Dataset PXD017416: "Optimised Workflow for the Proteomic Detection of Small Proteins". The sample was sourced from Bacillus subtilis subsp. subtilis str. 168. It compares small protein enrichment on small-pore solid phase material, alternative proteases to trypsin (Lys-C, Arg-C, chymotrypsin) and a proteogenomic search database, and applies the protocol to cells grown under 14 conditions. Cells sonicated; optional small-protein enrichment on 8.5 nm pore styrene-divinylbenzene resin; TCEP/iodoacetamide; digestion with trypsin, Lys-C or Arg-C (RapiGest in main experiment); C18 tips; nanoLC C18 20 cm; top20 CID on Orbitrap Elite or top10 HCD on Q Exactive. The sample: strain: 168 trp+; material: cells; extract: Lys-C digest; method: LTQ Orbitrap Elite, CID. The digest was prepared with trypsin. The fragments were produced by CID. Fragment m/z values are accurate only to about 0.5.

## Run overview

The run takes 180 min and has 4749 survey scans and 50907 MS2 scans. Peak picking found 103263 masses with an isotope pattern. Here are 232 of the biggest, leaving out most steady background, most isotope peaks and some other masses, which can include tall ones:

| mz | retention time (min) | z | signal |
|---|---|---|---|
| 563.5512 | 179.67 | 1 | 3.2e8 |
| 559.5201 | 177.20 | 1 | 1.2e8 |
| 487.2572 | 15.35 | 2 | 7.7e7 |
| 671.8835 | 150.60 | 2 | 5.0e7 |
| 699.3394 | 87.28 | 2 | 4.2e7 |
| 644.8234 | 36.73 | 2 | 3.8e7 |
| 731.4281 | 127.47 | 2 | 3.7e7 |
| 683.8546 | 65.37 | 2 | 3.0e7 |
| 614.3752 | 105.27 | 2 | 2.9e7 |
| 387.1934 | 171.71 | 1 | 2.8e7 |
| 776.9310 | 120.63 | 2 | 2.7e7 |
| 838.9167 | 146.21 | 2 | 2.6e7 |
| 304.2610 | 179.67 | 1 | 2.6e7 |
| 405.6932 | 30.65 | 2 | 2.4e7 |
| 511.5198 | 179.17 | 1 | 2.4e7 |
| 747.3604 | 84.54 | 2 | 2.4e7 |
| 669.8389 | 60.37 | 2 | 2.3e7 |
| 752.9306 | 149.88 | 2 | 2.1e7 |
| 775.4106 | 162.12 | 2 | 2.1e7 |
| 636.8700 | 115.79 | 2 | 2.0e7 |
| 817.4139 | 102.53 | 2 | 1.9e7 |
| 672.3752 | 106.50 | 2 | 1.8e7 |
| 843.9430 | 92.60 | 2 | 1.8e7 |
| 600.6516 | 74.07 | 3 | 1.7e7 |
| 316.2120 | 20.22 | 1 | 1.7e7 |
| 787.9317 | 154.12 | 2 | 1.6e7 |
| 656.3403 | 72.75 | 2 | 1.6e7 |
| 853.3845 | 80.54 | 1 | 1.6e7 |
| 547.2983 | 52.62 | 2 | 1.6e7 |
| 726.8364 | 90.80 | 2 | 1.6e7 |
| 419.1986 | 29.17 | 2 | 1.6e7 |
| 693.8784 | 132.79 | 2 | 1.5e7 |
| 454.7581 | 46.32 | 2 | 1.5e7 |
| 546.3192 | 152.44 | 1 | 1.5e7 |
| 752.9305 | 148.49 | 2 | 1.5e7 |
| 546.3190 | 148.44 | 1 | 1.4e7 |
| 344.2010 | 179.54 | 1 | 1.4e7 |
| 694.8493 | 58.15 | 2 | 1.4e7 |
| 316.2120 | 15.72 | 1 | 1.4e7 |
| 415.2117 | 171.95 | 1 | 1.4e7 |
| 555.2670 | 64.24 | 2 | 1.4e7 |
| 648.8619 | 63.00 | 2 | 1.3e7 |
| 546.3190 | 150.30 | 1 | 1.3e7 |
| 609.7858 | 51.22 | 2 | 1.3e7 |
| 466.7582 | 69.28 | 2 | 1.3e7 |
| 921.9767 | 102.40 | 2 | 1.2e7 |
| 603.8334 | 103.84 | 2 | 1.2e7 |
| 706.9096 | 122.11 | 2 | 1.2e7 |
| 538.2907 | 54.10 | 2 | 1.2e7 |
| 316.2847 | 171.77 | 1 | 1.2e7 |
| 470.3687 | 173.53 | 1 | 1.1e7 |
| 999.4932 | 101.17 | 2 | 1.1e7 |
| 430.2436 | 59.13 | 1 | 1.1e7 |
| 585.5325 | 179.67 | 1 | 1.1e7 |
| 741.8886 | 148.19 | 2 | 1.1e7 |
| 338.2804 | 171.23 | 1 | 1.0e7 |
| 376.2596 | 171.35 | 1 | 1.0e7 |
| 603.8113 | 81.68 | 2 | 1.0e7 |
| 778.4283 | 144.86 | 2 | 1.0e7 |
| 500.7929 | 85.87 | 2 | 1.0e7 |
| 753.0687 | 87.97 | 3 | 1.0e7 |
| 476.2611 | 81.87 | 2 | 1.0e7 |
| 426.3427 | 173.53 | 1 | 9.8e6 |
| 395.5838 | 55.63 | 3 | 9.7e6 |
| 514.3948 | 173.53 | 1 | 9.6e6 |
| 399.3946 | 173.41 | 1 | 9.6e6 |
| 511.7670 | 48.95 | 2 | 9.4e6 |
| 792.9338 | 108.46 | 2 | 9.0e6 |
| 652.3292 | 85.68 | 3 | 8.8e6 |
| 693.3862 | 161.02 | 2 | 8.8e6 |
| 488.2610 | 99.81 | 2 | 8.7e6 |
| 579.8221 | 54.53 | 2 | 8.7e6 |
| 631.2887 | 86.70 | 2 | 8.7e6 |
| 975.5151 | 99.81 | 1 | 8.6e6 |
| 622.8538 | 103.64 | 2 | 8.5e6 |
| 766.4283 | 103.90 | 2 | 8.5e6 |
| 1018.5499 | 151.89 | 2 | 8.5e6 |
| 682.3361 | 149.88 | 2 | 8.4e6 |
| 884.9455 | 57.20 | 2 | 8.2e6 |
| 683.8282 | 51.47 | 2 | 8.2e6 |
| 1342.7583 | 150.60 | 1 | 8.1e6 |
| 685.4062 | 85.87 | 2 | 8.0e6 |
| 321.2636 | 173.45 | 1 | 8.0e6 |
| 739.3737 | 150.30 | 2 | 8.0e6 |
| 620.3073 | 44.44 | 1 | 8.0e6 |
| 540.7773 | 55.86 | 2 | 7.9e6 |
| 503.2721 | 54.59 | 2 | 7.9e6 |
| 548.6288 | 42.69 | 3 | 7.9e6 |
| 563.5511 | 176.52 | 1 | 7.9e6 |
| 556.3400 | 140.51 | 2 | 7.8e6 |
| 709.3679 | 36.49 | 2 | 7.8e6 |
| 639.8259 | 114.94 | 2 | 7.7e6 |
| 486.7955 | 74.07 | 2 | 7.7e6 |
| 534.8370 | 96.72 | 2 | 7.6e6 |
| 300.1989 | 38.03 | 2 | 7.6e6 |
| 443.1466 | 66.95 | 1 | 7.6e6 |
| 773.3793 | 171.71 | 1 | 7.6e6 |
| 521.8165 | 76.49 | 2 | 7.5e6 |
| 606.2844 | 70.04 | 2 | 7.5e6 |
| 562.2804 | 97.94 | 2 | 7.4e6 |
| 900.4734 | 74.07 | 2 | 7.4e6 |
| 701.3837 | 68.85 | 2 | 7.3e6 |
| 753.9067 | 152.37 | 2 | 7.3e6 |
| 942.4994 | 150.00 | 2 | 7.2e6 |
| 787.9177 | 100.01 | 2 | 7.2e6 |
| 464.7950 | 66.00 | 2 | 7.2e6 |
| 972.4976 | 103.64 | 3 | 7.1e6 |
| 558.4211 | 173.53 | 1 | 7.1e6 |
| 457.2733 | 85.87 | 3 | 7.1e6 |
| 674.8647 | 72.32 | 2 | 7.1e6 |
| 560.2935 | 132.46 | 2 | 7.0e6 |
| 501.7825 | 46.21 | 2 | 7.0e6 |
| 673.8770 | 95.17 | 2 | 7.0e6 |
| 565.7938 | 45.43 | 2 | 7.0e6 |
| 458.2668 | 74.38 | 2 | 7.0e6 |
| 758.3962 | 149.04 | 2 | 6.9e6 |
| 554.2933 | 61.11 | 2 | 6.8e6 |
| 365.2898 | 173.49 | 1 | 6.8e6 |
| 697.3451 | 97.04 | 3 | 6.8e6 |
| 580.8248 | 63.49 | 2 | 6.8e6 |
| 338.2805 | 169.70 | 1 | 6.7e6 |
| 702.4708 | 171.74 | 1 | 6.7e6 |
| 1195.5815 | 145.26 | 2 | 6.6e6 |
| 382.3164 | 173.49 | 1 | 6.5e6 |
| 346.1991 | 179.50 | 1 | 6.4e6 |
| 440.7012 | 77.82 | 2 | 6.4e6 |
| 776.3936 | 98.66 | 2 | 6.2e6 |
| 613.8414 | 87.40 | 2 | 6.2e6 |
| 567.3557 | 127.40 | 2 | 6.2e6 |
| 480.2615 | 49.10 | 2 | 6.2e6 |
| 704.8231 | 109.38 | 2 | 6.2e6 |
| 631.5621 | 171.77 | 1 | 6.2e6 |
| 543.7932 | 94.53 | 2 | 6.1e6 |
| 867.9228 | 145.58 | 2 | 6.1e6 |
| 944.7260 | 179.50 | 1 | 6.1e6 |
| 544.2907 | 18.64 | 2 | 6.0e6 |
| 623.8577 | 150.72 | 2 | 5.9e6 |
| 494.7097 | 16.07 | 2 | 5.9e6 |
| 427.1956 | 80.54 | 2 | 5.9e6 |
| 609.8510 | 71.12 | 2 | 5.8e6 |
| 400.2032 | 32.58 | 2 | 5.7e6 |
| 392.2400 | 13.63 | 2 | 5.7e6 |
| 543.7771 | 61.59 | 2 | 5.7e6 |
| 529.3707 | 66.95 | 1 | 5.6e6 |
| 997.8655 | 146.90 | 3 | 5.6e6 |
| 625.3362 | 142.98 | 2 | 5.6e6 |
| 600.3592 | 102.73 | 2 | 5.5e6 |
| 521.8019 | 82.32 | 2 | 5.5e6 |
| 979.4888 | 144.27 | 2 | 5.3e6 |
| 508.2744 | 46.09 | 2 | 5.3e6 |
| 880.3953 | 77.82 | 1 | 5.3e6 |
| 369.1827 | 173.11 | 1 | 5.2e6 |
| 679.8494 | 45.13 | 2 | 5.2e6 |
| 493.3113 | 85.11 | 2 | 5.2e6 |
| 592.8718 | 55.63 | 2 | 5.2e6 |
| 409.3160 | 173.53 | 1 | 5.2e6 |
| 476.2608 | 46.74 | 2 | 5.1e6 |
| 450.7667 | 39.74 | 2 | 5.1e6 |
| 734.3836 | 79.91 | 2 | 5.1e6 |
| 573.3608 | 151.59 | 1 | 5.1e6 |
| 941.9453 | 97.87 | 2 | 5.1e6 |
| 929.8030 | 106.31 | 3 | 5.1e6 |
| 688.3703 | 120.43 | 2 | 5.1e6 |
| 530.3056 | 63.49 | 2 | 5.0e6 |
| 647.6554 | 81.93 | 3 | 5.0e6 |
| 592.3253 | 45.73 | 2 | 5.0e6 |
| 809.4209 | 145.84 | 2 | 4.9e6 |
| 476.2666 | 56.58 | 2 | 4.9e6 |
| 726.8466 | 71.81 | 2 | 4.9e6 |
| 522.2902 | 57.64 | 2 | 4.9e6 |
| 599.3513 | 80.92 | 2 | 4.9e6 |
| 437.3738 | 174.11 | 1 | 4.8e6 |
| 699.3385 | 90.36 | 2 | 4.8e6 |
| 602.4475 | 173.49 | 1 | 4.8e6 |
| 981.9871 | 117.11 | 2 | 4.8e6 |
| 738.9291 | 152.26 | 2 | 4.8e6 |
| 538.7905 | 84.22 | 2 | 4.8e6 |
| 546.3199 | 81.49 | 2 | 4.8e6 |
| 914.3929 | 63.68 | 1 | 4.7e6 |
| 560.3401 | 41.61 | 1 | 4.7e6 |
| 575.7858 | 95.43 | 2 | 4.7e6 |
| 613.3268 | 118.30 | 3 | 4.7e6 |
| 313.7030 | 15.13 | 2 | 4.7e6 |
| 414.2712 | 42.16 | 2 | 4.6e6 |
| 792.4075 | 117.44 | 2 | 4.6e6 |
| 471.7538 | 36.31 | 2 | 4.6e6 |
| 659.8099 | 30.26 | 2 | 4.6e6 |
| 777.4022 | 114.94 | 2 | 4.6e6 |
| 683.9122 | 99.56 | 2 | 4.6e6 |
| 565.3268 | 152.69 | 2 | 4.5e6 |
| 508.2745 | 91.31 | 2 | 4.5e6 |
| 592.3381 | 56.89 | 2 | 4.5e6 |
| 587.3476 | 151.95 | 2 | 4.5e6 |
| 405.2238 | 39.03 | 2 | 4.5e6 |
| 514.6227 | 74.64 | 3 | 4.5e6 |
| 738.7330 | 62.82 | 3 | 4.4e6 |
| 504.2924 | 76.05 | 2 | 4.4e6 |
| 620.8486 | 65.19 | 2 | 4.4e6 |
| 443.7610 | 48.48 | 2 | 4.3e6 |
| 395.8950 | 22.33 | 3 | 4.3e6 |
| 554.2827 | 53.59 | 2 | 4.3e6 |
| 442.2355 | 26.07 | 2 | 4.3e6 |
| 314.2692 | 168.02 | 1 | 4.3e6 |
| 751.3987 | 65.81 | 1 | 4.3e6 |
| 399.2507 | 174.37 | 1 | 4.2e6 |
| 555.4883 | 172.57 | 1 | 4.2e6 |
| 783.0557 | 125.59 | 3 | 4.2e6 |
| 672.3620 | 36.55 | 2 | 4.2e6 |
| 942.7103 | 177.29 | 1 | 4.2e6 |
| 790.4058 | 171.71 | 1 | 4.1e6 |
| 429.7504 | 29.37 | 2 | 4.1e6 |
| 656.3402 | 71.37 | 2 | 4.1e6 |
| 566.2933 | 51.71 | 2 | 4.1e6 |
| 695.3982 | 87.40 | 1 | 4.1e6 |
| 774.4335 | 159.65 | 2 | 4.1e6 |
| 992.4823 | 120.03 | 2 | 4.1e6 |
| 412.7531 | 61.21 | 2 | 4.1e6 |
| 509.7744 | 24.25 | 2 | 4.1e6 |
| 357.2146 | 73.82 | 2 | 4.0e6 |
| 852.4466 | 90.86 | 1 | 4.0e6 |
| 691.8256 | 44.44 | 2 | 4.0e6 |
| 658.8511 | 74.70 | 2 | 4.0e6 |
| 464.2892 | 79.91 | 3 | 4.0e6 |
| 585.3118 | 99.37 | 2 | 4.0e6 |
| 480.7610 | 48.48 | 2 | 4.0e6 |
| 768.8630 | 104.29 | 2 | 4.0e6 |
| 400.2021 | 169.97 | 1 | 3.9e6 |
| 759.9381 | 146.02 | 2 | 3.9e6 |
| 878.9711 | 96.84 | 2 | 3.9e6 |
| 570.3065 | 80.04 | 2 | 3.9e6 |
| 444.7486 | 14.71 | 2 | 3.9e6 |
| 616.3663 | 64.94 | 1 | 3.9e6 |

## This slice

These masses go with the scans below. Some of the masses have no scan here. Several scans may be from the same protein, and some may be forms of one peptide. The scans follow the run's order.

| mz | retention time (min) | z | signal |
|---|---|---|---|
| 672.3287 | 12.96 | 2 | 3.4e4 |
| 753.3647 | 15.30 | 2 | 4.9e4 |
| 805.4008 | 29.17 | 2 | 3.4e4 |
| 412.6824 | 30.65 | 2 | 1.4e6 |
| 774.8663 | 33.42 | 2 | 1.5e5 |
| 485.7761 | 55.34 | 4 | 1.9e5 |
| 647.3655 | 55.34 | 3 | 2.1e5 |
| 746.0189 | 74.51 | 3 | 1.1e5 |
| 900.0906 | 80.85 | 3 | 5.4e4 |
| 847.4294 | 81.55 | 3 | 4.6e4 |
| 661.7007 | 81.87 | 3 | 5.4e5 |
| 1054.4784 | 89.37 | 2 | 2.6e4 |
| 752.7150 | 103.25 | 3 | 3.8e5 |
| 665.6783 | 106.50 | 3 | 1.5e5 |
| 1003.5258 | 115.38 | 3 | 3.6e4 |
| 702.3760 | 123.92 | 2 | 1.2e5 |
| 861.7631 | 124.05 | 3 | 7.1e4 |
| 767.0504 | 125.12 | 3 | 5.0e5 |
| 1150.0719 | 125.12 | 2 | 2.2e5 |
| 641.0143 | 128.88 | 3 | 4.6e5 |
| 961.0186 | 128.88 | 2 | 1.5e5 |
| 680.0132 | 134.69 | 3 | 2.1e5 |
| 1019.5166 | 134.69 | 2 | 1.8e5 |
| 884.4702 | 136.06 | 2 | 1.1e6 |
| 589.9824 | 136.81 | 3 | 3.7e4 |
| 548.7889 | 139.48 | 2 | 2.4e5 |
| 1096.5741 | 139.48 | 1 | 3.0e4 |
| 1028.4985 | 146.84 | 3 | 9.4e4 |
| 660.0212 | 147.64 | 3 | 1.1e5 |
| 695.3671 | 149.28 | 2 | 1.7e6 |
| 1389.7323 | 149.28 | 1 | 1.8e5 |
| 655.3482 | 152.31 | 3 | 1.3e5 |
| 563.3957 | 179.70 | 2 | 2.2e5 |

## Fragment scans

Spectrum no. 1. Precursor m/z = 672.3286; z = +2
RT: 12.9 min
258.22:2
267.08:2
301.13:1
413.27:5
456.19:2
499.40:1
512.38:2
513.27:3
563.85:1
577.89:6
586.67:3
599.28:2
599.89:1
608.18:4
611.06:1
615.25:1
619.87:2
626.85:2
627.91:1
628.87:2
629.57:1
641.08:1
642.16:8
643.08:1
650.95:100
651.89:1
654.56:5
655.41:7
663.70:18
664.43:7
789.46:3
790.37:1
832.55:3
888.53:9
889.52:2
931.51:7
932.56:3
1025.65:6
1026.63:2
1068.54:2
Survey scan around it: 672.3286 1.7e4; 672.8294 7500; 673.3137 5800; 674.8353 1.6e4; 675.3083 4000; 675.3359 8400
Assigned peaks: none
Putative peptide: none found

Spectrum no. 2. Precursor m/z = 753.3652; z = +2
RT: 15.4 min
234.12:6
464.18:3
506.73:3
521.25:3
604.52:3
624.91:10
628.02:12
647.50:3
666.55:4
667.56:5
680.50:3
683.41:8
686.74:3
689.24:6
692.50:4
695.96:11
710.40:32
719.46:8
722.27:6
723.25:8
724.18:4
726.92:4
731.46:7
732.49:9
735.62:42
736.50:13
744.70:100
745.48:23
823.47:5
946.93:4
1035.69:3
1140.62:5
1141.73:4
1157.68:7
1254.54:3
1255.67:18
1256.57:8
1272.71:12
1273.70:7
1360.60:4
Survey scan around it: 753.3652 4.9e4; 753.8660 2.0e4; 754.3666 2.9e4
Assigned peaks: 234.12 = y2, 464.18 = y4, 521.25 = y5, 604.52 = y6-H2O, 624.91 = y13++, 628.02 = b13-H2O++, 666.55 = b6-NH3, 683.41 = b6, 719.46 = y8-NH3, 744.70 = precursor-H2O++, 823.47 = y9, 1035.69 = y11, 1140.62 = b12-NH3, 1141.73 = b12-NH3 M+1, 1157.68 = b12, 1254.54 = b13-H2O, 1255.67 = b13-NH3, 1256.57 = b13-NH3 M+1, 1272.71 = b13, 1273.70 = b13 M+1
Putative peptide: QEGRLVSGGTGDDSK (99%)

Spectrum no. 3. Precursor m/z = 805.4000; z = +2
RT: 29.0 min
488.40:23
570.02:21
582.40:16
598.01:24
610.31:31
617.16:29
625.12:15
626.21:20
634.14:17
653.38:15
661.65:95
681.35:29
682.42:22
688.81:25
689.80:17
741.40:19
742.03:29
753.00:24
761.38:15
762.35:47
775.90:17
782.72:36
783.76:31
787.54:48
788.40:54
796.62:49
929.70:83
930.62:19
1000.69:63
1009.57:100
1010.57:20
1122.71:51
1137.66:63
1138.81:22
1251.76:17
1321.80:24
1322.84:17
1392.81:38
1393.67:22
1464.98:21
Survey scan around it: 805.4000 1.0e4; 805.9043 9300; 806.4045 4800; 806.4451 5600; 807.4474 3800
Assigned peaks: 488.40 = y5, 582.40 = a5, 610.31 = b5, 625.12 = y12-H2O++, 626.21 = b11++, 634.14 = y12++, 653.38 = a6, 661.65 = b12++, 681.35 = b6, 741.40 = y14++, 796.62 = precursor-H2O++, 929.70 = y9, 930.62 = y9 M+1, 1000.69 = y10, 1009.57 = b9, 1010.57 = b9 M+1, 1122.71 = b10, 1137.66 = y11, 1138.81 = y11 M+1, 1321.80 = b12, 1322.84 = b12 M+1, 1392.81 = b13, 1393.67 = b13 M+1
Putative peptide: (cam)-ASQEHAEQAIQAAAK (85%)

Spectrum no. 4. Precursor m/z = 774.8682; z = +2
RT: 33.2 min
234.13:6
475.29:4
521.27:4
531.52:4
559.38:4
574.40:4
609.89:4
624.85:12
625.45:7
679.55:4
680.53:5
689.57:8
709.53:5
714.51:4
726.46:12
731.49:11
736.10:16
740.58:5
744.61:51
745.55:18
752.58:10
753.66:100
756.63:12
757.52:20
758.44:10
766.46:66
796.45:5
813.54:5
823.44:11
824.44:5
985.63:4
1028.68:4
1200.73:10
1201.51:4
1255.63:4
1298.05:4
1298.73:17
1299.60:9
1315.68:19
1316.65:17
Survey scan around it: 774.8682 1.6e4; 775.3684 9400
Compared with scan 2, the neutral mass is about 43.01 Da heavier. Recurring here: scan 2's y2, y5, y9 and y13++. Moved by the same mass: scan 2's b6 to 726.46, b12 to 1200.73, b13 to 1315.68.
Assigned peaks: 234.13 = y2, 521.27 = y5, 624.85 = y13++, 680.53 = y14-H2O++, 689.57 = y14++, 709.53 = b6-NH3, 726.46 = b6, 796.45 = b7-NH3, 813.54 = b7, 823.44 = y9, 824.44 = y9 M+1, 1028.68 = b10, 1200.73 = b12, 1298.73 = b13-NH3, 1299.60 = b13-NH3 M+1, 1315.68 = b13, 1316.65 = b13 M+1
Putative peptide: (carb)-QEGRLVSGGTGDDSK (85%)

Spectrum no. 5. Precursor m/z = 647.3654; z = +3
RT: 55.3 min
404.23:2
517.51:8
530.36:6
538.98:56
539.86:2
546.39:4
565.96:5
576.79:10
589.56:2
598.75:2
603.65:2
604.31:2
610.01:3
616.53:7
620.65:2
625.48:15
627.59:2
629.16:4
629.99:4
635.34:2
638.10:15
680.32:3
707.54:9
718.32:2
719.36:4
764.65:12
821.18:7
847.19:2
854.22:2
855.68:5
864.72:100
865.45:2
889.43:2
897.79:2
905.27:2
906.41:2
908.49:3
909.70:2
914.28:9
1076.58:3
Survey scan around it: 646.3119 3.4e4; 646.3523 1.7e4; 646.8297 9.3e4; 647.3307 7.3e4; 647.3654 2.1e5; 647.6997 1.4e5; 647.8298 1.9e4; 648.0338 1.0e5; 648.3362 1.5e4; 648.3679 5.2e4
Assigned peaks: 546.39 = y5, 565.96 = y10++, 576.79 = y16+++, 707.54 = y13++, 764.65 = y14++, 821.18 = y15++, 864.72 = y16++, 914.28 = y17++
Putative peptide: IVSINPADKEEVVGRVSK (99%)

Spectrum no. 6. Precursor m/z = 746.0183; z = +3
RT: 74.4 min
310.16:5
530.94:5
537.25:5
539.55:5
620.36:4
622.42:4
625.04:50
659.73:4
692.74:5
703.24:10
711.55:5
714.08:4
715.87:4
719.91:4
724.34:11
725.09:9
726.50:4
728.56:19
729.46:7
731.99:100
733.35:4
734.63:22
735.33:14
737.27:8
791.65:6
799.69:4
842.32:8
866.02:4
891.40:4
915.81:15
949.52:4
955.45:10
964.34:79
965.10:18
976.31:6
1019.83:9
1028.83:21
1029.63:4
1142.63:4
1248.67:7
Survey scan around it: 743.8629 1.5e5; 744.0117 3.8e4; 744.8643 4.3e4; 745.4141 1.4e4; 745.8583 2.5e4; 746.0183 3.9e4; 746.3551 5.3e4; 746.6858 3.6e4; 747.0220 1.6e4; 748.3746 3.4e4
Assigned peaks: 310.16 = b2, 539.55 = y9++, 622.42 = y5, 703.24 = y6-H2O, 734.63 = y12++, 791.65 = y13++, 915.81 = y15++, 949.52 = y8, 955.45 = y16-NH3++ or y16-H2O++, 964.34 = y16++, 1019.83 = y17-H2O++ or y17-NH3++, 1028.83 = y17++
Putative peptide: (carb)-HEPFTNFQDQNNVEAFKK (85%)

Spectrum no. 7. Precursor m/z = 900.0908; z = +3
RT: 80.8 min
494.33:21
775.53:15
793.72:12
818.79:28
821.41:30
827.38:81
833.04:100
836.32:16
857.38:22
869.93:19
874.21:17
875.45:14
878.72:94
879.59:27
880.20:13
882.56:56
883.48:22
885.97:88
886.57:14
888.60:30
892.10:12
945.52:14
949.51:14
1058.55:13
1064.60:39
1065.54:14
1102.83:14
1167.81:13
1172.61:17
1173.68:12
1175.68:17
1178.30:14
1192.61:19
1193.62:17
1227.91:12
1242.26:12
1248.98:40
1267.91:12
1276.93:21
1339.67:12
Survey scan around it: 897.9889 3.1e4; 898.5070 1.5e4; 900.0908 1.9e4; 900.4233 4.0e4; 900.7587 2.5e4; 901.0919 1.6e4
Assigned peaks: none
Putative peptide: unidentified

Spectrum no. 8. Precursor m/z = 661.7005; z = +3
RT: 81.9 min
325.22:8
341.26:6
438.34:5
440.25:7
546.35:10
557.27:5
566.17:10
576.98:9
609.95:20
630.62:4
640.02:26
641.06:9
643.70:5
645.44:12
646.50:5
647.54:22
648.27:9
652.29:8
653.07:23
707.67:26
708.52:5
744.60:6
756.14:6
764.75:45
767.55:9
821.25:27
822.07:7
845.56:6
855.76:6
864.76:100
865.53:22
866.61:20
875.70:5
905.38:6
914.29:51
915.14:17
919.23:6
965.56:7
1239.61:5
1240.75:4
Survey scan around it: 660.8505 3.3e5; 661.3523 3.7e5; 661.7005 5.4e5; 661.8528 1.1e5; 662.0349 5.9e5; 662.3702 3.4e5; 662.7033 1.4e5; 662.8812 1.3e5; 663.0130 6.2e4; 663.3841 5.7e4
Against scan 5, the neutral mass is about 43.01 Da heavier. Shared peaks include scan 5's y5, y10++, y13++, y14++, y15++, y16++, y16+++ and y17++.
Assigned peaks: 325.22 = b3-H2O, 438.34 = b4-H2O, 546.35 = y5, 566.17 = y10++, 576.98 = y16+++, 609.95 = y17+++, 645.44 = y6, 646.50 = y6 M+1, 707.67 = y13++, 744.60 = y7, 764.75 = y14++, 821.25 = y15++, 864.76 = y16++, 875.70 = b16++, 914.29 = y17++, 919.23 = b17++, 1239.61 = b11, 1240.75 = b11 M+1
Putative peptide: (carb)-IVSINPADKEEVVGRVSK (85%)

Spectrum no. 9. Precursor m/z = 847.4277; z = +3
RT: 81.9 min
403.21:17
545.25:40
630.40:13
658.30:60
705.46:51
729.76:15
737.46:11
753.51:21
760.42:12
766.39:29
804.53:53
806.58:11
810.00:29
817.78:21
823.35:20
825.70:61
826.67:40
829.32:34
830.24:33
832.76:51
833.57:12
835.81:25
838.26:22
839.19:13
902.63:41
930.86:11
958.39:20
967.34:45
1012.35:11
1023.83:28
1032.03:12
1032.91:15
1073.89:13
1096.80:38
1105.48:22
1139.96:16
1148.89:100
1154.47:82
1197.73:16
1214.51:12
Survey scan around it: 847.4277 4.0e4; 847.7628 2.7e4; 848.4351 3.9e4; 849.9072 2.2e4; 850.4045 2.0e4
Assigned peaks: 545.25 = y16+++, 737.46 = b6, 753.51 = y15++ or b13++, 766.39 = y22+++, 810.00 = b14++ or y23+++, 817.78 = y16++, 823.35 = y9, 902.63 = y18++, 967.34 = y19++, 1023.83 = y20++, 1096.80 = b21++, 1105.48 = y21++, 1148.89 = y22++, 1154.47 = b22++, 1197.73 = b23++, 1214.51 = y23++
Putative peptide: IMSYIEIGKQEGRLVSGGTGDDSK (99%)

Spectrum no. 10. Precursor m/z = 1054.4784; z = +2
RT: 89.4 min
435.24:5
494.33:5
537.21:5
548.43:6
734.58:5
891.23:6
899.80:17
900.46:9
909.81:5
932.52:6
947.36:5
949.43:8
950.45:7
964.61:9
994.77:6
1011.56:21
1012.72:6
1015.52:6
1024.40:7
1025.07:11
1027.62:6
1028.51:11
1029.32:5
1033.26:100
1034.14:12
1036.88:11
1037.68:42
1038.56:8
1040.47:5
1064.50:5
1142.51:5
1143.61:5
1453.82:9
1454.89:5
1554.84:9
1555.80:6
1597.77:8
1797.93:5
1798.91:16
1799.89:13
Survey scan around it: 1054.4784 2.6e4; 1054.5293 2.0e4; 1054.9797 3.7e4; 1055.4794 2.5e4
Assigned peaks: 494.33 = y4, 537.21 = b4-NH3, 891.23 = y15-H2O++, 932.52 = y8-NH3, 949.43 = y8, 964.61 = y16++, 1027.62 = b8-NH3, 1064.50 = y9, 1142.51 = b9-NH3, 1453.82 = y12, 1454.89 = y12 M+1, 1554.84 = y13, 1555.80 = y13 M+1, 1597.77 = b13-NH3, 1797.93 = b15-NH3, 1798.91 = y15, 1799.89 = y15 M+1
Putative peptide: (carb)-HEPFTNFQDQNNVEAFK (40%)

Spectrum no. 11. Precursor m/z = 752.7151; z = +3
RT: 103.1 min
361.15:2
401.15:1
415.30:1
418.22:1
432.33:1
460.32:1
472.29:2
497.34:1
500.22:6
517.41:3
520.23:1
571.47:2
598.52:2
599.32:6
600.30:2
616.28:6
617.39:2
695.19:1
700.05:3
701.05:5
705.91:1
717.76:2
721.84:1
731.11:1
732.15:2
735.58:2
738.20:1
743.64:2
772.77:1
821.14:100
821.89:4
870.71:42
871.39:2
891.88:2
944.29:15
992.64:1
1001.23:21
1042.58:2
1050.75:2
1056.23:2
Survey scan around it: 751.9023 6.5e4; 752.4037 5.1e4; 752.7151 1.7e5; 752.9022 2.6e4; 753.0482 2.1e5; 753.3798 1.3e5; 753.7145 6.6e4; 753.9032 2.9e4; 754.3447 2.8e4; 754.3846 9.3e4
Assigned peaks: 500.22 = b5-NH3, 517.41 = b5, 599.32 = b6-NH3, 600.30 = b6-NH3 M+1, 616.28 = b6, 617.39 = b6 M+1, 821.14 = y16++, 870.71 = y17++, 871.39 = y7, 944.29 = y18++, 1001.23 = y19++, 1050.75 = y20++
Putative peptide: GVVNFVPGSGAEVGDYLVDHPK (90%)

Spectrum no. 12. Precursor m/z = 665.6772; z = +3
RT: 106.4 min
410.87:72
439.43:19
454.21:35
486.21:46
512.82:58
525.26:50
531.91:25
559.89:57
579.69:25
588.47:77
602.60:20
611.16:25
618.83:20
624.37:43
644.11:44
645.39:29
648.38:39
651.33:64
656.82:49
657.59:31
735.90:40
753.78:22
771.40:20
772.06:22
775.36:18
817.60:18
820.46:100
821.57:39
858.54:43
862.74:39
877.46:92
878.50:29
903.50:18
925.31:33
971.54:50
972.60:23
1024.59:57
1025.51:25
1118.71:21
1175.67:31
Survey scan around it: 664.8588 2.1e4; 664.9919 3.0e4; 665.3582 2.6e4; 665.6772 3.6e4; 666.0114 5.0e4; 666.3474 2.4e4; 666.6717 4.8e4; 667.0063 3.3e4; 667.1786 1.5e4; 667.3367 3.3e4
Assigned peaks: 410.87 = y7++, 439.43 = y8++, 454.21 = y3, 486.21 = b8++, 512.82 = y9++, 525.26 = y4, 559.89 = b9++, 588.47 = b10++, 624.37 = y5, 735.90 = b13++, 771.40 = b14++, 820.46 = y7, 821.57 = y7 M+1, 858.54 = b7, 877.46 = y8, 878.50 = y8 M+1, 925.31 = b16++, 971.54 = b8, 972.60 = b8 M+1, 1024.59 = y9, 1025.51 = y9 M+1, 1118.71 = b9, 1175.67 = b10
Putative peptide: ARLMQEEIFGPVVAFC(cam)K (99%)

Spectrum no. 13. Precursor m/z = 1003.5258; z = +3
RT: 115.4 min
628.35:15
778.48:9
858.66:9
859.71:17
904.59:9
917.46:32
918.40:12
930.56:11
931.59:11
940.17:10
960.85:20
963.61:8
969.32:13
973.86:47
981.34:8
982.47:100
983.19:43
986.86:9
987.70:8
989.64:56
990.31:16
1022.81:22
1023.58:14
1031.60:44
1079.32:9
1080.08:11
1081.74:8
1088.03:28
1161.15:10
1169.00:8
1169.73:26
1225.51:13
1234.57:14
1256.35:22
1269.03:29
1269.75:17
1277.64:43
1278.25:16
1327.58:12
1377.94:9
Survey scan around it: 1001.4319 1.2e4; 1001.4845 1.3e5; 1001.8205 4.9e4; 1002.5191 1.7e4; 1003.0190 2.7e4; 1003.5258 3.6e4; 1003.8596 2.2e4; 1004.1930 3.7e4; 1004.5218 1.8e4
Assigned peaks: 859.71 = y15++, 917.46 = y16++, 1080.08 = b20-H2O++, 1088.03 = y19++, 1169.00 = y20++, 1277.64 = y22++
Putative peptide: ALATVSEYLGK(carb)DYPLVINGERVETEAK (30%)

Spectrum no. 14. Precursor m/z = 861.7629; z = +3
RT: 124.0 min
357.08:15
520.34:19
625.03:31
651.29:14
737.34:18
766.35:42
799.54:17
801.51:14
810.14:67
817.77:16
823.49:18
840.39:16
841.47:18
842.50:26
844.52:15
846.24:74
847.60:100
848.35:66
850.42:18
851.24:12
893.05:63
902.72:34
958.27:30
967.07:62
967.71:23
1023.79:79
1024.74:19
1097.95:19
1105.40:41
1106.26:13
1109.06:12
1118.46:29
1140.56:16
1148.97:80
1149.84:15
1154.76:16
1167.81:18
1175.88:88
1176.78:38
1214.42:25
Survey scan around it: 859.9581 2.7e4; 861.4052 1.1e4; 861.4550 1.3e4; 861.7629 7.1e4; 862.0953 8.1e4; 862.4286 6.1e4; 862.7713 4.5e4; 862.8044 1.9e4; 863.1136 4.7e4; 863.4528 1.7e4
Compared with scan 9, this peptide measures about 43.01 Da heavier. Recurring here: that scan's y9, y16++, y18++, y19++, y20++, y21++, y22++ and y23++. Shifted by that mass, divided by the ion's charge: scan 9's b21++ to 1118.46, b22++ to 1175.88.
Assigned peaks: 357.08 = b3-H2O, 520.34 = b4-H2O, 625.03 = y13++, 651.29 = b5, 737.34 = y21+++, 810.14 = y23+++, 817.77 = y16++, 823.49 = y9, 846.24 = y17++, 902.72 = y18++, 967.07 = y19++, 1023.79 = y20++, 1105.40 = y21++, 1109.06 = b21-H2O++, 1118.46 = b21++, 1148.97 = y22++, 1175.88 = b22++, 1214.42 = y23++
Putative peptide: (carb)-IMSYIEIGKQEGRLVSGGTGDDSK (90%)

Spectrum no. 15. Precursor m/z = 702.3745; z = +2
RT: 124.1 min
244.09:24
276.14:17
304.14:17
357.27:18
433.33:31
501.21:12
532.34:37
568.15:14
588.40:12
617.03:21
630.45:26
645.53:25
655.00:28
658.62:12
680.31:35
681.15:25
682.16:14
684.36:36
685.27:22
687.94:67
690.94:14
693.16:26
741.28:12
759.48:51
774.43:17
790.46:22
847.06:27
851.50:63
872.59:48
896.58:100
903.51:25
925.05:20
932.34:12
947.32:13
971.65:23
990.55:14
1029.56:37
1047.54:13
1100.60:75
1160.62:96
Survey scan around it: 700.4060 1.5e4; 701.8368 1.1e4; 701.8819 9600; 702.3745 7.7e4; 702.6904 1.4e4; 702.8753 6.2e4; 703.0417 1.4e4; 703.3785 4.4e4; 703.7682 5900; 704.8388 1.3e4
Assigned peaks: 276.14 = a2, 304.14 = b2, 357.27 = y3, 433.33 = b3, 532.34 = b4, 630.45 = y6, 645.53 = b5, 759.48 = y7, 774.43 = b6, 872.59 = y8, 903.51 = b7, 971.65 = y9, 990.55 = b8, 1029.56 = b9-H2O, 1047.54 = b9, 1100.60 = y10, 1160.62 = b10
Putative peptide: (cam)-FVEVLEESGLPK (75%)

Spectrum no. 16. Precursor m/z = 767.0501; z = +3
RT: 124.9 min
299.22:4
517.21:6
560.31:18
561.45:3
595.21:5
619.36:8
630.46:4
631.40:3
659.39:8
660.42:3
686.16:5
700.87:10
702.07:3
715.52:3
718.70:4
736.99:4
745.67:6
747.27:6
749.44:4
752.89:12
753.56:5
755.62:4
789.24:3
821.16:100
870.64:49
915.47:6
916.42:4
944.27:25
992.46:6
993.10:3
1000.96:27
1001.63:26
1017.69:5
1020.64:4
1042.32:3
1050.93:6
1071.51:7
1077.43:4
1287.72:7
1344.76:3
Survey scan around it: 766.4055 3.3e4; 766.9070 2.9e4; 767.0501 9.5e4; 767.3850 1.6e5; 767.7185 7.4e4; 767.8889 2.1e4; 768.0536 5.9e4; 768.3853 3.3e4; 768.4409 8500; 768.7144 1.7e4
Assigned peaks: 299.22 = b3, 560.31 = b5, 561.45 = b5 M+1, 595.21 = y5, 659.39 = b6, 660.42 = b6 M+1, 821.16 = y16++, 870.64 = y17++, 944.27 = y18++, 1000.96 = y19++
Putative peptide: (carb)-GVVNFVPGSGAEVGDYLVDHPK (35%)

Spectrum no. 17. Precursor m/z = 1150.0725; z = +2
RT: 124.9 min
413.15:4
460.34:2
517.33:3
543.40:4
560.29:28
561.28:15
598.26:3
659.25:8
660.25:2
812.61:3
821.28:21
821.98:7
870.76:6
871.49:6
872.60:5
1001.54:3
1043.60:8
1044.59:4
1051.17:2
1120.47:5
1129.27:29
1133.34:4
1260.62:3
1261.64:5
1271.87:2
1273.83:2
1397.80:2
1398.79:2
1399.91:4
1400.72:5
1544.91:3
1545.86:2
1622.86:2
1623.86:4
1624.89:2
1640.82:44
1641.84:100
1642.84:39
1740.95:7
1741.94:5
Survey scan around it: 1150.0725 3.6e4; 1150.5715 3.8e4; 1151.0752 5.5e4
Assigned peaks: 413.15 = b4, 543.40 = b5-NH3, 560.29 = b5, 659.25 = b6, 660.25 = b6 M+1, 821.28 = y16++, 870.76 = y17++, 871.49 = y7, 1043.60 = y9, 1044.59 = y9 M+1, 1399.91 = y13, 1400.72 = a15, 1622.86 = y16-H2O, 1623.86 = y16-NH3, 1624.89 = y16-NH3 M+1, 1640.82 = y16
Putative peptide: (carb)-GVVNFVPGSGAEVGDYLVDHPK (35%)

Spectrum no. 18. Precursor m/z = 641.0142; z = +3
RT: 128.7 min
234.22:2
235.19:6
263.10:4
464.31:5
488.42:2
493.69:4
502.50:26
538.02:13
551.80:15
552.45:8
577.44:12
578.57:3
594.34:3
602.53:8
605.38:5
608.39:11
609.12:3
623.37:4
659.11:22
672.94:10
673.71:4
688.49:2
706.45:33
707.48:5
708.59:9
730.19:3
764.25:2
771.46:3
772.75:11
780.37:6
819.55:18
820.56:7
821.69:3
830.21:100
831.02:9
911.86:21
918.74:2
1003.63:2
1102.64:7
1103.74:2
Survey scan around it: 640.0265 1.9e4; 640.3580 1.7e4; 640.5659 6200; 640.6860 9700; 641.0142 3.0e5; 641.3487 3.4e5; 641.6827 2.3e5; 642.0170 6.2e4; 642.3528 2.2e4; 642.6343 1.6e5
Assigned peaks: 234.22 = y2, 235.19 = a2, 263.10 = b2, 464.31 = y4, 502.50 = b8++, 538.02 = y9++, 551.80 = b9++, 577.44 = y5, 578.57 = y5 M+1, 602.53 = y10++, 605.38 = b5, 608.39 = b10++ or y15+++, 659.11 = y11++, 672.94 = b11++, 688.49 = y6-H2O, 706.45 = y6, 707.48 = y6 M+1, 708.59 = y12++, 772.75 = y13++, 819.55 = y7, 820.56 = y7 M+1, 830.21 = y14++, 911.86 = y15++, 1003.63 = b8, 1102.64 = b9, 1103.74 = b9 M+1
Putative peptide: VYDQVLERVIEITESK (99%)

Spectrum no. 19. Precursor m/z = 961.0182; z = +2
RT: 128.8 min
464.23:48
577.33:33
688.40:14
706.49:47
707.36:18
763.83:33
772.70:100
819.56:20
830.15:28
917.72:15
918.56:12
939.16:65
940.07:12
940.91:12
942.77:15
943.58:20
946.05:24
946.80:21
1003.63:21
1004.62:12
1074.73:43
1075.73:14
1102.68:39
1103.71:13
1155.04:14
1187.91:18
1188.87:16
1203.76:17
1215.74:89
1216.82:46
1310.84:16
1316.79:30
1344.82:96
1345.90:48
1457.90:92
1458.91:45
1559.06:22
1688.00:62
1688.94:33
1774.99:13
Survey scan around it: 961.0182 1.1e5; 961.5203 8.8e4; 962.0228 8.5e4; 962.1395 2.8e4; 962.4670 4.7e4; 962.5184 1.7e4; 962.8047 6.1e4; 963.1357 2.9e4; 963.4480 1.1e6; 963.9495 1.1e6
The same neutral mass as scan 18, at another charge and at about the same time. Shared peaks include that scan's b8, b9, y4, y5, y6, y7, y13++ and y14++.
Assigned peaks: 464.23 = y4, 577.33 = y5, 688.40 = y6-H2O, 706.49 = y6, 707.36 = y6 M+1, 772.70 = y13++, 819.56 = y7, 830.15 = y14++, 1003.63 = b8, 1004.62 = b8 M+1, 1074.73 = y9, 1075.73 = y9 M+1, 1102.68 = b9, 1103.71 = b9 M+1, 1203.76 = y10, 1215.74 = b10, 1216.82 = b10 M+1, 1316.79 = y11, 1344.82 = b11, 1345.90 = b11 M+1, 1457.90 = b12, 1458.91 = b12 M+1, 1559.06 = b13, 1688.00 = b14, 1688.94 = b14 M+1, 1774.99 = b15
Putative peptide: VYDQVLERVIEITESK (99%)

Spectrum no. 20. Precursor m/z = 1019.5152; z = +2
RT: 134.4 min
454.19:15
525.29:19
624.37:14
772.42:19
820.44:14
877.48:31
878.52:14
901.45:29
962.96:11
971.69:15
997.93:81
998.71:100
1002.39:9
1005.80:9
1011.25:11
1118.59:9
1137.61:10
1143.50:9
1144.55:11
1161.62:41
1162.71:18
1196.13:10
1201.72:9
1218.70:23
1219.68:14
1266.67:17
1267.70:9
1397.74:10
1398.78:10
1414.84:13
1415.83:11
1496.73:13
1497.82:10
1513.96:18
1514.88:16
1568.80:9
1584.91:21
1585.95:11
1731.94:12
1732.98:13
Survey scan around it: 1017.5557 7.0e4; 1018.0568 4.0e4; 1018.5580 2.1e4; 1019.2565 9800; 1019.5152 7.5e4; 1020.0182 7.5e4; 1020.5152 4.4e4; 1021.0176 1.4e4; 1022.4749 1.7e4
Compared with scan 12, this peptide measures about 43.01 Da heavier. The peaks in common include scan 12's y3, y4, y5, y7 and y8. Moved by the same mass: that scan's b7 to 901.45, b9 to 1161.62, b10 to 1218.70.
Assigned peaks: 454.19 = y3, 525.29 = y4, 624.37 = y5, 772.42 = b6, 820.44 = y7, 877.48 = y8, 878.52 = y8 M+1, 901.45 = b7, 1137.61 = y10, 1143.50 = b9-H2O, 1144.55 = b9-NH3, 1161.62 = b9, 1162.71 = b9 M+1, 1218.70 = b10, 1219.68 = b10 M+1, 1266.67 = y11, 1267.70 = y11 M+1, 1397.74 = b12-NH3, 1398.78 = b12-NH3 M+1, 1414.84 = b12, 1415.83 = b12 M+1, 1496.73 = b13-NH3, 1497.82 = b13-NH3 M+1, 1513.96 = b13, 1514.88 = b13 M+1, 1584.91 = b14, 1585.95 = b14 M+1, 1731.94 = b15, 1732.98 = b15 M+1
Putative peptide: (carb)-ARLMQEEIFGPVVAFC(cam)K (75%)

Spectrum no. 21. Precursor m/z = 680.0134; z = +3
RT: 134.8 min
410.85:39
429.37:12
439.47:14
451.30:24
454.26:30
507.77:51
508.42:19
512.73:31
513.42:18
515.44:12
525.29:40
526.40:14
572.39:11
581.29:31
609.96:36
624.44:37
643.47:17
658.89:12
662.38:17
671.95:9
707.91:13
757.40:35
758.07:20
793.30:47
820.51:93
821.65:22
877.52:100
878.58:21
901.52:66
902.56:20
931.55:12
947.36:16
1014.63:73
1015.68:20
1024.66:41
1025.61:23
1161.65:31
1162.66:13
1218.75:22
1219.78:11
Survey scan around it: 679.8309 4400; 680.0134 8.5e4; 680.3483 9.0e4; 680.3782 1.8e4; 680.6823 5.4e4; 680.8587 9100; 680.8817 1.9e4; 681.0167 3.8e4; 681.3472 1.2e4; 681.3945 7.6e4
Compared with scan 12, the neutral mass is about 43.01 Da heavier. Shared peaks include scan 12's y4, y5, y7, y7++, y8, y8++, y9 and y9++. Shifted by that mass, divided by the ion's charge: that scan's b7 to 901.52, b8 to 1014.63, b8++ to 507.77, b9 to 1161.65, b9++ to 581.29.
Assigned peaks: 410.85 = y7++, 439.47 = y8++, 451.30 = b7++, 454.26 = y3, 507.77 = b8++, 512.73 = y9++, 515.44 = b4, 525.29 = y4, 526.40 = y4 M+1, 572.39 = b9-H2O++, 581.29 = b9++, 609.96 = b10++, 624.44 = y5, 643.47 = b5, 707.91 = b12++, 757.40 = b13++, 793.30 = b14++, 820.51 = y7, 821.65 = y7 M+1, 877.52 = y8, 878.58 = y8 M+1, 901.52 = b7, 902.56 = b7 M+1, 1014.63 = b8, 1015.68 = b8 M+1, 1024.66 = y9, 1025.61 = y9 M+1, 1161.65 = b9, 1162.66 = b9 M+1, 1218.75 = b10, 1219.78 = b10 M+1
Putative peptide: (carb)-ARLMQEEIFGPVVAFC(cam)K (55%)

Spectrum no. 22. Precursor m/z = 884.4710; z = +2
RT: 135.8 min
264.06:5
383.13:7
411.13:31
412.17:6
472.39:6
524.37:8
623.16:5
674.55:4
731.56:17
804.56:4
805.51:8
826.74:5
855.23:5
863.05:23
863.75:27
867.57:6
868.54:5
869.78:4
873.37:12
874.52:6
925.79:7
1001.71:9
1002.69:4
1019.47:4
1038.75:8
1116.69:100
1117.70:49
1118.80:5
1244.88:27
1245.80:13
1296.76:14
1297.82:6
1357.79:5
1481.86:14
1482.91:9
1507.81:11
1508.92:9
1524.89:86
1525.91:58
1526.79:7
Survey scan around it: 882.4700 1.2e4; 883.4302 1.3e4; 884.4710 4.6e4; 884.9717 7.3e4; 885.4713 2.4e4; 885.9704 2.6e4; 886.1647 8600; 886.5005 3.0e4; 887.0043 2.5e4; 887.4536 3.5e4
Assigned peaks: 264.06 = b2, 383.13 = a3, 411.13 = b3, 412.17 = b3 M+1, 472.39 = y4, 524.37 = b4, 623.16 = y11++, 731.56 = b6-H2O, 805.51 = y7, 1001.71 = y9-H2O, 1116.69 = y10, 1117.70 = y10 M+1, 1244.88 = y11, 1245.80 = y11 M+1, 1296.76 = b11, 1297.82 = b11 M+1, 1357.79 = y12, 1507.81 = b13-NH3, 1508.92 = b13-NH3 M+1, 1524.89 = b13, 1525.91 = b13 M+1
Putative peptide: (carb)-GYFIKPTIFADLDPK (85%)

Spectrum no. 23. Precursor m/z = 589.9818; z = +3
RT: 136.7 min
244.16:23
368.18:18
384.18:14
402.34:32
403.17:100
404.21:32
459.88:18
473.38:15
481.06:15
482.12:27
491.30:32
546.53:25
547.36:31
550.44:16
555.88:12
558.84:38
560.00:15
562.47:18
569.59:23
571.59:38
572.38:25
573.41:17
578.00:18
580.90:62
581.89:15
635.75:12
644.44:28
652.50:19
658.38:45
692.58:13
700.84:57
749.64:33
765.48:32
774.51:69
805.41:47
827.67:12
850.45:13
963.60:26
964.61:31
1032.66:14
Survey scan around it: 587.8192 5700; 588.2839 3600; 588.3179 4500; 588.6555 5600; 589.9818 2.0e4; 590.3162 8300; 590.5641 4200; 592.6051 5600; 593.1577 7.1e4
Assigned peaks: 244.16 = y2, 368.18 = b3, 403.17 = y7++, 459.88 = y8++, 473.38 = b8-H2O++, 482.12 = b8++, 555.88 = b9++, 558.84 = y10++, 644.44 = y11++, 652.50 = b5, 658.38 = y6, 700.84 = y12++, 774.51 = y13++, 805.41 = y7, 850.45 = b7, 963.60 = b8
Putative peptide: GYFIK(carb)PTIFADLDPK (90%)

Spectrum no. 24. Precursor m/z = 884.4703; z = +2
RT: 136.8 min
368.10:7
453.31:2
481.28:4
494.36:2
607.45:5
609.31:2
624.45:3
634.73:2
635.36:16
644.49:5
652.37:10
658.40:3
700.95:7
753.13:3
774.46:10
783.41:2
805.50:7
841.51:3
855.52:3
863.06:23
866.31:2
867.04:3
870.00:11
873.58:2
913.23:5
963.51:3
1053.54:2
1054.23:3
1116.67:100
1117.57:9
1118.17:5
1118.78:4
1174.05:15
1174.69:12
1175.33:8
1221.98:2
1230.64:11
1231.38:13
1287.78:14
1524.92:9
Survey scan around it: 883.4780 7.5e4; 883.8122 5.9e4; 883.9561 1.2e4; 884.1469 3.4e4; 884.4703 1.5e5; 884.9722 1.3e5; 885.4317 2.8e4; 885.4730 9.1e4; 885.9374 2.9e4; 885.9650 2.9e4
The same precursor as scan 22. A modification may sit on another residue here, which would move the fragments between the two sites. Shared peaks include scan 22's b13, y7 and y10.
Assigned peaks: 368.10 = b3, 453.31 = a4, 481.28 = b4, 624.45 = a5, 635.36 = b5-NH3, 644.49 = y11++, 652.37 = b5, 658.40 = y6, 700.95 = y12++, 774.46 = y13++, 805.50 = y7, 963.51 = b8, 1116.67 = y10, 1117.57 = y10 M+1, 1287.78 = y11, 1524.92 = b13
Putative peptide: GYFIK(carb)PTIFADLDPK (90%)

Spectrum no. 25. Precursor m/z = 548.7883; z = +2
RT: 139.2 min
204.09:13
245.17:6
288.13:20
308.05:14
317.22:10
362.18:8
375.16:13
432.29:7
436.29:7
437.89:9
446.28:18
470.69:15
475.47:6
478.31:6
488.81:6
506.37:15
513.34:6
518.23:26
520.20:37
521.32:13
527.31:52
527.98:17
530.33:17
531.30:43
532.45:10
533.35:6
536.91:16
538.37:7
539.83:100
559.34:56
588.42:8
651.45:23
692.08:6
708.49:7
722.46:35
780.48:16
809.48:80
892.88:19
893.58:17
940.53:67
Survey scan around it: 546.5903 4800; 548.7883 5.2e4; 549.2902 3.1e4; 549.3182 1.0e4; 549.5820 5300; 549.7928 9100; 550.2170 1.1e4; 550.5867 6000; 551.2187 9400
Assigned peaks: 204.09 = y2, 288.13 = b2, 317.22 = y3, 375.16 = b3, 446.28 = y4, 470.69 = y8++, 520.20 = b4-H2O, 521.32 = b4-H2O M+1, 538.37 = b4, 539.83 = precursor-H2O++, 559.34 = y5, 651.45 = b5, 722.46 = y6, 780.48 = b6, 809.48 = y7, 893.58 = b7, 940.53 = y8
Putative peptide: (carb)-IMSYIEIGK (90%)

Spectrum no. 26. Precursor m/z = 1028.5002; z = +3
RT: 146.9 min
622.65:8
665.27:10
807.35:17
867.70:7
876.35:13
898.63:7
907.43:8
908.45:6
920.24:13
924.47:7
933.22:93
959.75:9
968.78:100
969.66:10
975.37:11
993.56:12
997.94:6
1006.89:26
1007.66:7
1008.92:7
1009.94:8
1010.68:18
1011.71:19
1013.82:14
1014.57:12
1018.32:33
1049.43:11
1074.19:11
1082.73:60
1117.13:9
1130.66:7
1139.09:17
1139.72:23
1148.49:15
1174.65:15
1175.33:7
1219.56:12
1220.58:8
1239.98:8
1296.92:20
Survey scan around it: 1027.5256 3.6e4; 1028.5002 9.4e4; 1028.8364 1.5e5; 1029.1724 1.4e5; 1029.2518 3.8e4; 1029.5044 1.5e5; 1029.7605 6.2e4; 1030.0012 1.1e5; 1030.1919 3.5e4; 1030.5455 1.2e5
Assigned peaks: 807.35 = b7, 876.35 = y16++, 898.63 = y8-NH3, 933.22 = y17++, 968.78 = y18++, 1008.92 = y19-H2O++, 1018.32 = y19++, 1049.43 = b9, 1082.73 = y20++, 1139.09 = y21++, 1148.49 = b10, 1174.65 = y22++, 1219.56 = b11, 1220.58 = b11 M+1, 1296.92 = y24++
Putative peptide: (carb)-VSDFDEALEVANNTEYGLTGAVITNNRK (40%)

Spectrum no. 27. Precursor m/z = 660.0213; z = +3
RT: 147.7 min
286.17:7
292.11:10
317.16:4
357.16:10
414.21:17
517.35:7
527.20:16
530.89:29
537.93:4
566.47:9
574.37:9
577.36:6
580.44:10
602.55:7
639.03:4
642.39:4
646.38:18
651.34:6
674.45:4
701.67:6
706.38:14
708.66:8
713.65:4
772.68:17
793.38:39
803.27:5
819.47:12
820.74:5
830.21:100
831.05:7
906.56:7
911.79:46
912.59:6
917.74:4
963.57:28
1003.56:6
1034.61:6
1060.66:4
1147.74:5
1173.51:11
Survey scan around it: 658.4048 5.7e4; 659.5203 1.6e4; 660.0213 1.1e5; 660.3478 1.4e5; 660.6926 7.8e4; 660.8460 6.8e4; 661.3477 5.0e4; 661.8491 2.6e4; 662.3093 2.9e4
Compared with scan 19, the neutral mass is about 57.02 Da heavier. The peaks in common include scan 19's y5, y6, y7, y13++ and y14++. Shifted by that mass: that scan's b8 to 1060.66.
Assigned peaks: 292.11 = a2, 530.89 = b8++, 537.93 = y9++, 577.36 = y5, 580.44 = b9++, 602.55 = y10++, 701.67 = b11++, 706.38 = y6, 708.66 = y12++, 772.68 = y13++, 819.47 = y7, 830.21 = y14++, 911.79 = y15++, 1060.66 = b8
Putative peptide: (cam)-VYDQVLERVIEITESK (85%)

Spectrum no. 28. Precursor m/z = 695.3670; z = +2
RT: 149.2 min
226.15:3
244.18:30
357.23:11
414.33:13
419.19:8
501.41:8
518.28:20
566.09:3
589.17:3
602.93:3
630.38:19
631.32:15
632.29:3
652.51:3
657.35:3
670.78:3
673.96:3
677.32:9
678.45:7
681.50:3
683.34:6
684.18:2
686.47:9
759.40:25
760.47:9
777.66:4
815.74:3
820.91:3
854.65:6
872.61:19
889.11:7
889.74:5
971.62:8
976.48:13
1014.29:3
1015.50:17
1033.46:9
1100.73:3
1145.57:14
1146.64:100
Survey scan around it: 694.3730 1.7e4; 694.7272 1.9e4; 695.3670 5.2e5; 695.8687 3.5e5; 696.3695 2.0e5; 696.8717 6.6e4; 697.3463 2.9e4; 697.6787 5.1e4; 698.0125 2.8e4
Assigned peaks: 226.15 = y2-H2O, 244.18 = y2, 357.23 = y3, 414.33 = y4, 419.19 = b3, 501.41 = y5, 518.28 = b4, 630.38 = y6, 631.32 = b5, 632.29 = b5 M+1, 686.47 = precursor-H2O++, 759.40 = y7, 872.61 = y8, 971.62 = y9, 976.48 = b8, 1015.50 = b9-H2O, 1033.46 = b9, 1100.73 = y10, 1146.64 = b10
Putative peptide: (carb)-FVEVLEESGLPK (90%)

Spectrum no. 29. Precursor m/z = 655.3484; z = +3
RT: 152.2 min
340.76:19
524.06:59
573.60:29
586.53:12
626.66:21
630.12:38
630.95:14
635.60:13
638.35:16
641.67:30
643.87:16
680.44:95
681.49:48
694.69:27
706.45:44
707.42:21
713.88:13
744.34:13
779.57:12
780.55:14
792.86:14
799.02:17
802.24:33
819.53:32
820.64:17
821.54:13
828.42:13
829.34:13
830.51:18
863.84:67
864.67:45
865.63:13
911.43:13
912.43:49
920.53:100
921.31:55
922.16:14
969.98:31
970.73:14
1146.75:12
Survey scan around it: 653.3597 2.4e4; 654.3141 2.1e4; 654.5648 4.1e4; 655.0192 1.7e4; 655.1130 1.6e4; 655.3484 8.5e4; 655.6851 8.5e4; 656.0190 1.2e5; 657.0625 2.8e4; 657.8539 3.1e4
Assigned peaks: none
Putative peptide: unknown

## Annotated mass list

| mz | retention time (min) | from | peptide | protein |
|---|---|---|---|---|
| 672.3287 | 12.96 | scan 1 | unlabelled | - |
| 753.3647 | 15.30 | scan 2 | QEGRLVSGGTGDDSK | putC |
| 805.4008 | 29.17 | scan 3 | (cam)-ASQEHAEQAIQAAAK | putC |
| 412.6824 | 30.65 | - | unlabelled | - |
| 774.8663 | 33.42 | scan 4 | (carb)-QEGRLVSGGTGDDSK | putC |
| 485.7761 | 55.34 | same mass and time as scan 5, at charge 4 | IVSINPADKEEVVGRVSK | putC |
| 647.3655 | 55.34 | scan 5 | IVSINPADKEEVVGRVSK | putC |
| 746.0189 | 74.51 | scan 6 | (carb)-HEPFTNFQDQNNVEAFKK | putC |
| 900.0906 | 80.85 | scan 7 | unlabelled | - |
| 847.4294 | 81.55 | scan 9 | IMSYIEIGKQEGRLVSGGTGDDSK | putC |
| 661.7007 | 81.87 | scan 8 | (carb)-IVSINPADKEEVVGRVSK | putC |
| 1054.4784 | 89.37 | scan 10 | (carb)-HEPFTNFQDQNNVEAFK (only a guess) | putC, if the peptide is right |
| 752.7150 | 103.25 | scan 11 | GVVNFVPGSGAEVGDYLVDHPK | putC |
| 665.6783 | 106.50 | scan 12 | ARLMQEEIFGPVVAFC(cam)K | putC |
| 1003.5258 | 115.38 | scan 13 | ALATVSEYLGK(carb)DYPLVINGERVETEAK (only a guess) | putC, if the peptide is right |
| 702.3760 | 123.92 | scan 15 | (cam)-FVEVLEESGLPK (uncertain) | putC, if the peptide is right |
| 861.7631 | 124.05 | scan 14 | (carb)-IMSYIEIGKQEGRLVSGGTGDDSK | putC |
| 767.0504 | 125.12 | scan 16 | (carb)-GVVNFVPGSGAEVGDYLVDHPK (only a guess) | putC, if the peptide is right |
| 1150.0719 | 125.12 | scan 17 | (carb)-GVVNFVPGSGAEVGDYLVDHPK (only a guess) | putC, if the peptide is right |
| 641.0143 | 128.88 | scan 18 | VYDQVLERVIEITESK | putC |
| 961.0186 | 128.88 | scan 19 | VYDQVLERVIEITESK | putC |
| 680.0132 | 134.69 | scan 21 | (carb)-ARLMQEEIFGPVVAFC(cam)K (uncertain) | putC, if the peptide is right |
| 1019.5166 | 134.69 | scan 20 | (carb)-ARLMQEEIFGPVVAFC(cam)K (uncertain) | putC, if the peptide is right |
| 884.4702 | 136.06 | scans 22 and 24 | GYFIK(carb)PTIFADLDPK | putC |
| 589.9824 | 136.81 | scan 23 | GYFIK(carb)PTIFADLDPK | putC |
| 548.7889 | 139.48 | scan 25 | (carb)-IMSYIEIGK | putC |
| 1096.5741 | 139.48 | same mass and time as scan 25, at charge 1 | (carb)-IMSYIEIGK | putC |
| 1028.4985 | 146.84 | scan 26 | (carb)-VSDFDEALEVANNTEYGLTGAVITNNRK (only a guess) | putC, if the peptide is right |
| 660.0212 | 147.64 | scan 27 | (cam)-VYDQVLERVIEITESK | putC |
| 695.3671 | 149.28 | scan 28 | (carb)-FVEVLEESGLPK | putC |
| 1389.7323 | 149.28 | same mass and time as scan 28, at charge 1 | (carb)-FVEVLEESGLPK | putC |
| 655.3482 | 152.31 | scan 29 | unlabelled | - |
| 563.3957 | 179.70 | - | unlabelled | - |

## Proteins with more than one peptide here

- Scans 2, 3, 4, 5, 6, 8, 9, 11, 12, 14, 18, 19, 22, 23, 24, 25, 27 and 28: 11 peptides of 1-pyrroline-5-carboxylate dehydrogenase 2 (putC, P94391). These scans cover residues 7-24, 52-84, 217-250, 332-347 and 371-426 of its 515 residues. Scans 10, 13, 15, 16, 17, 20, 21 and 26 may belong here too.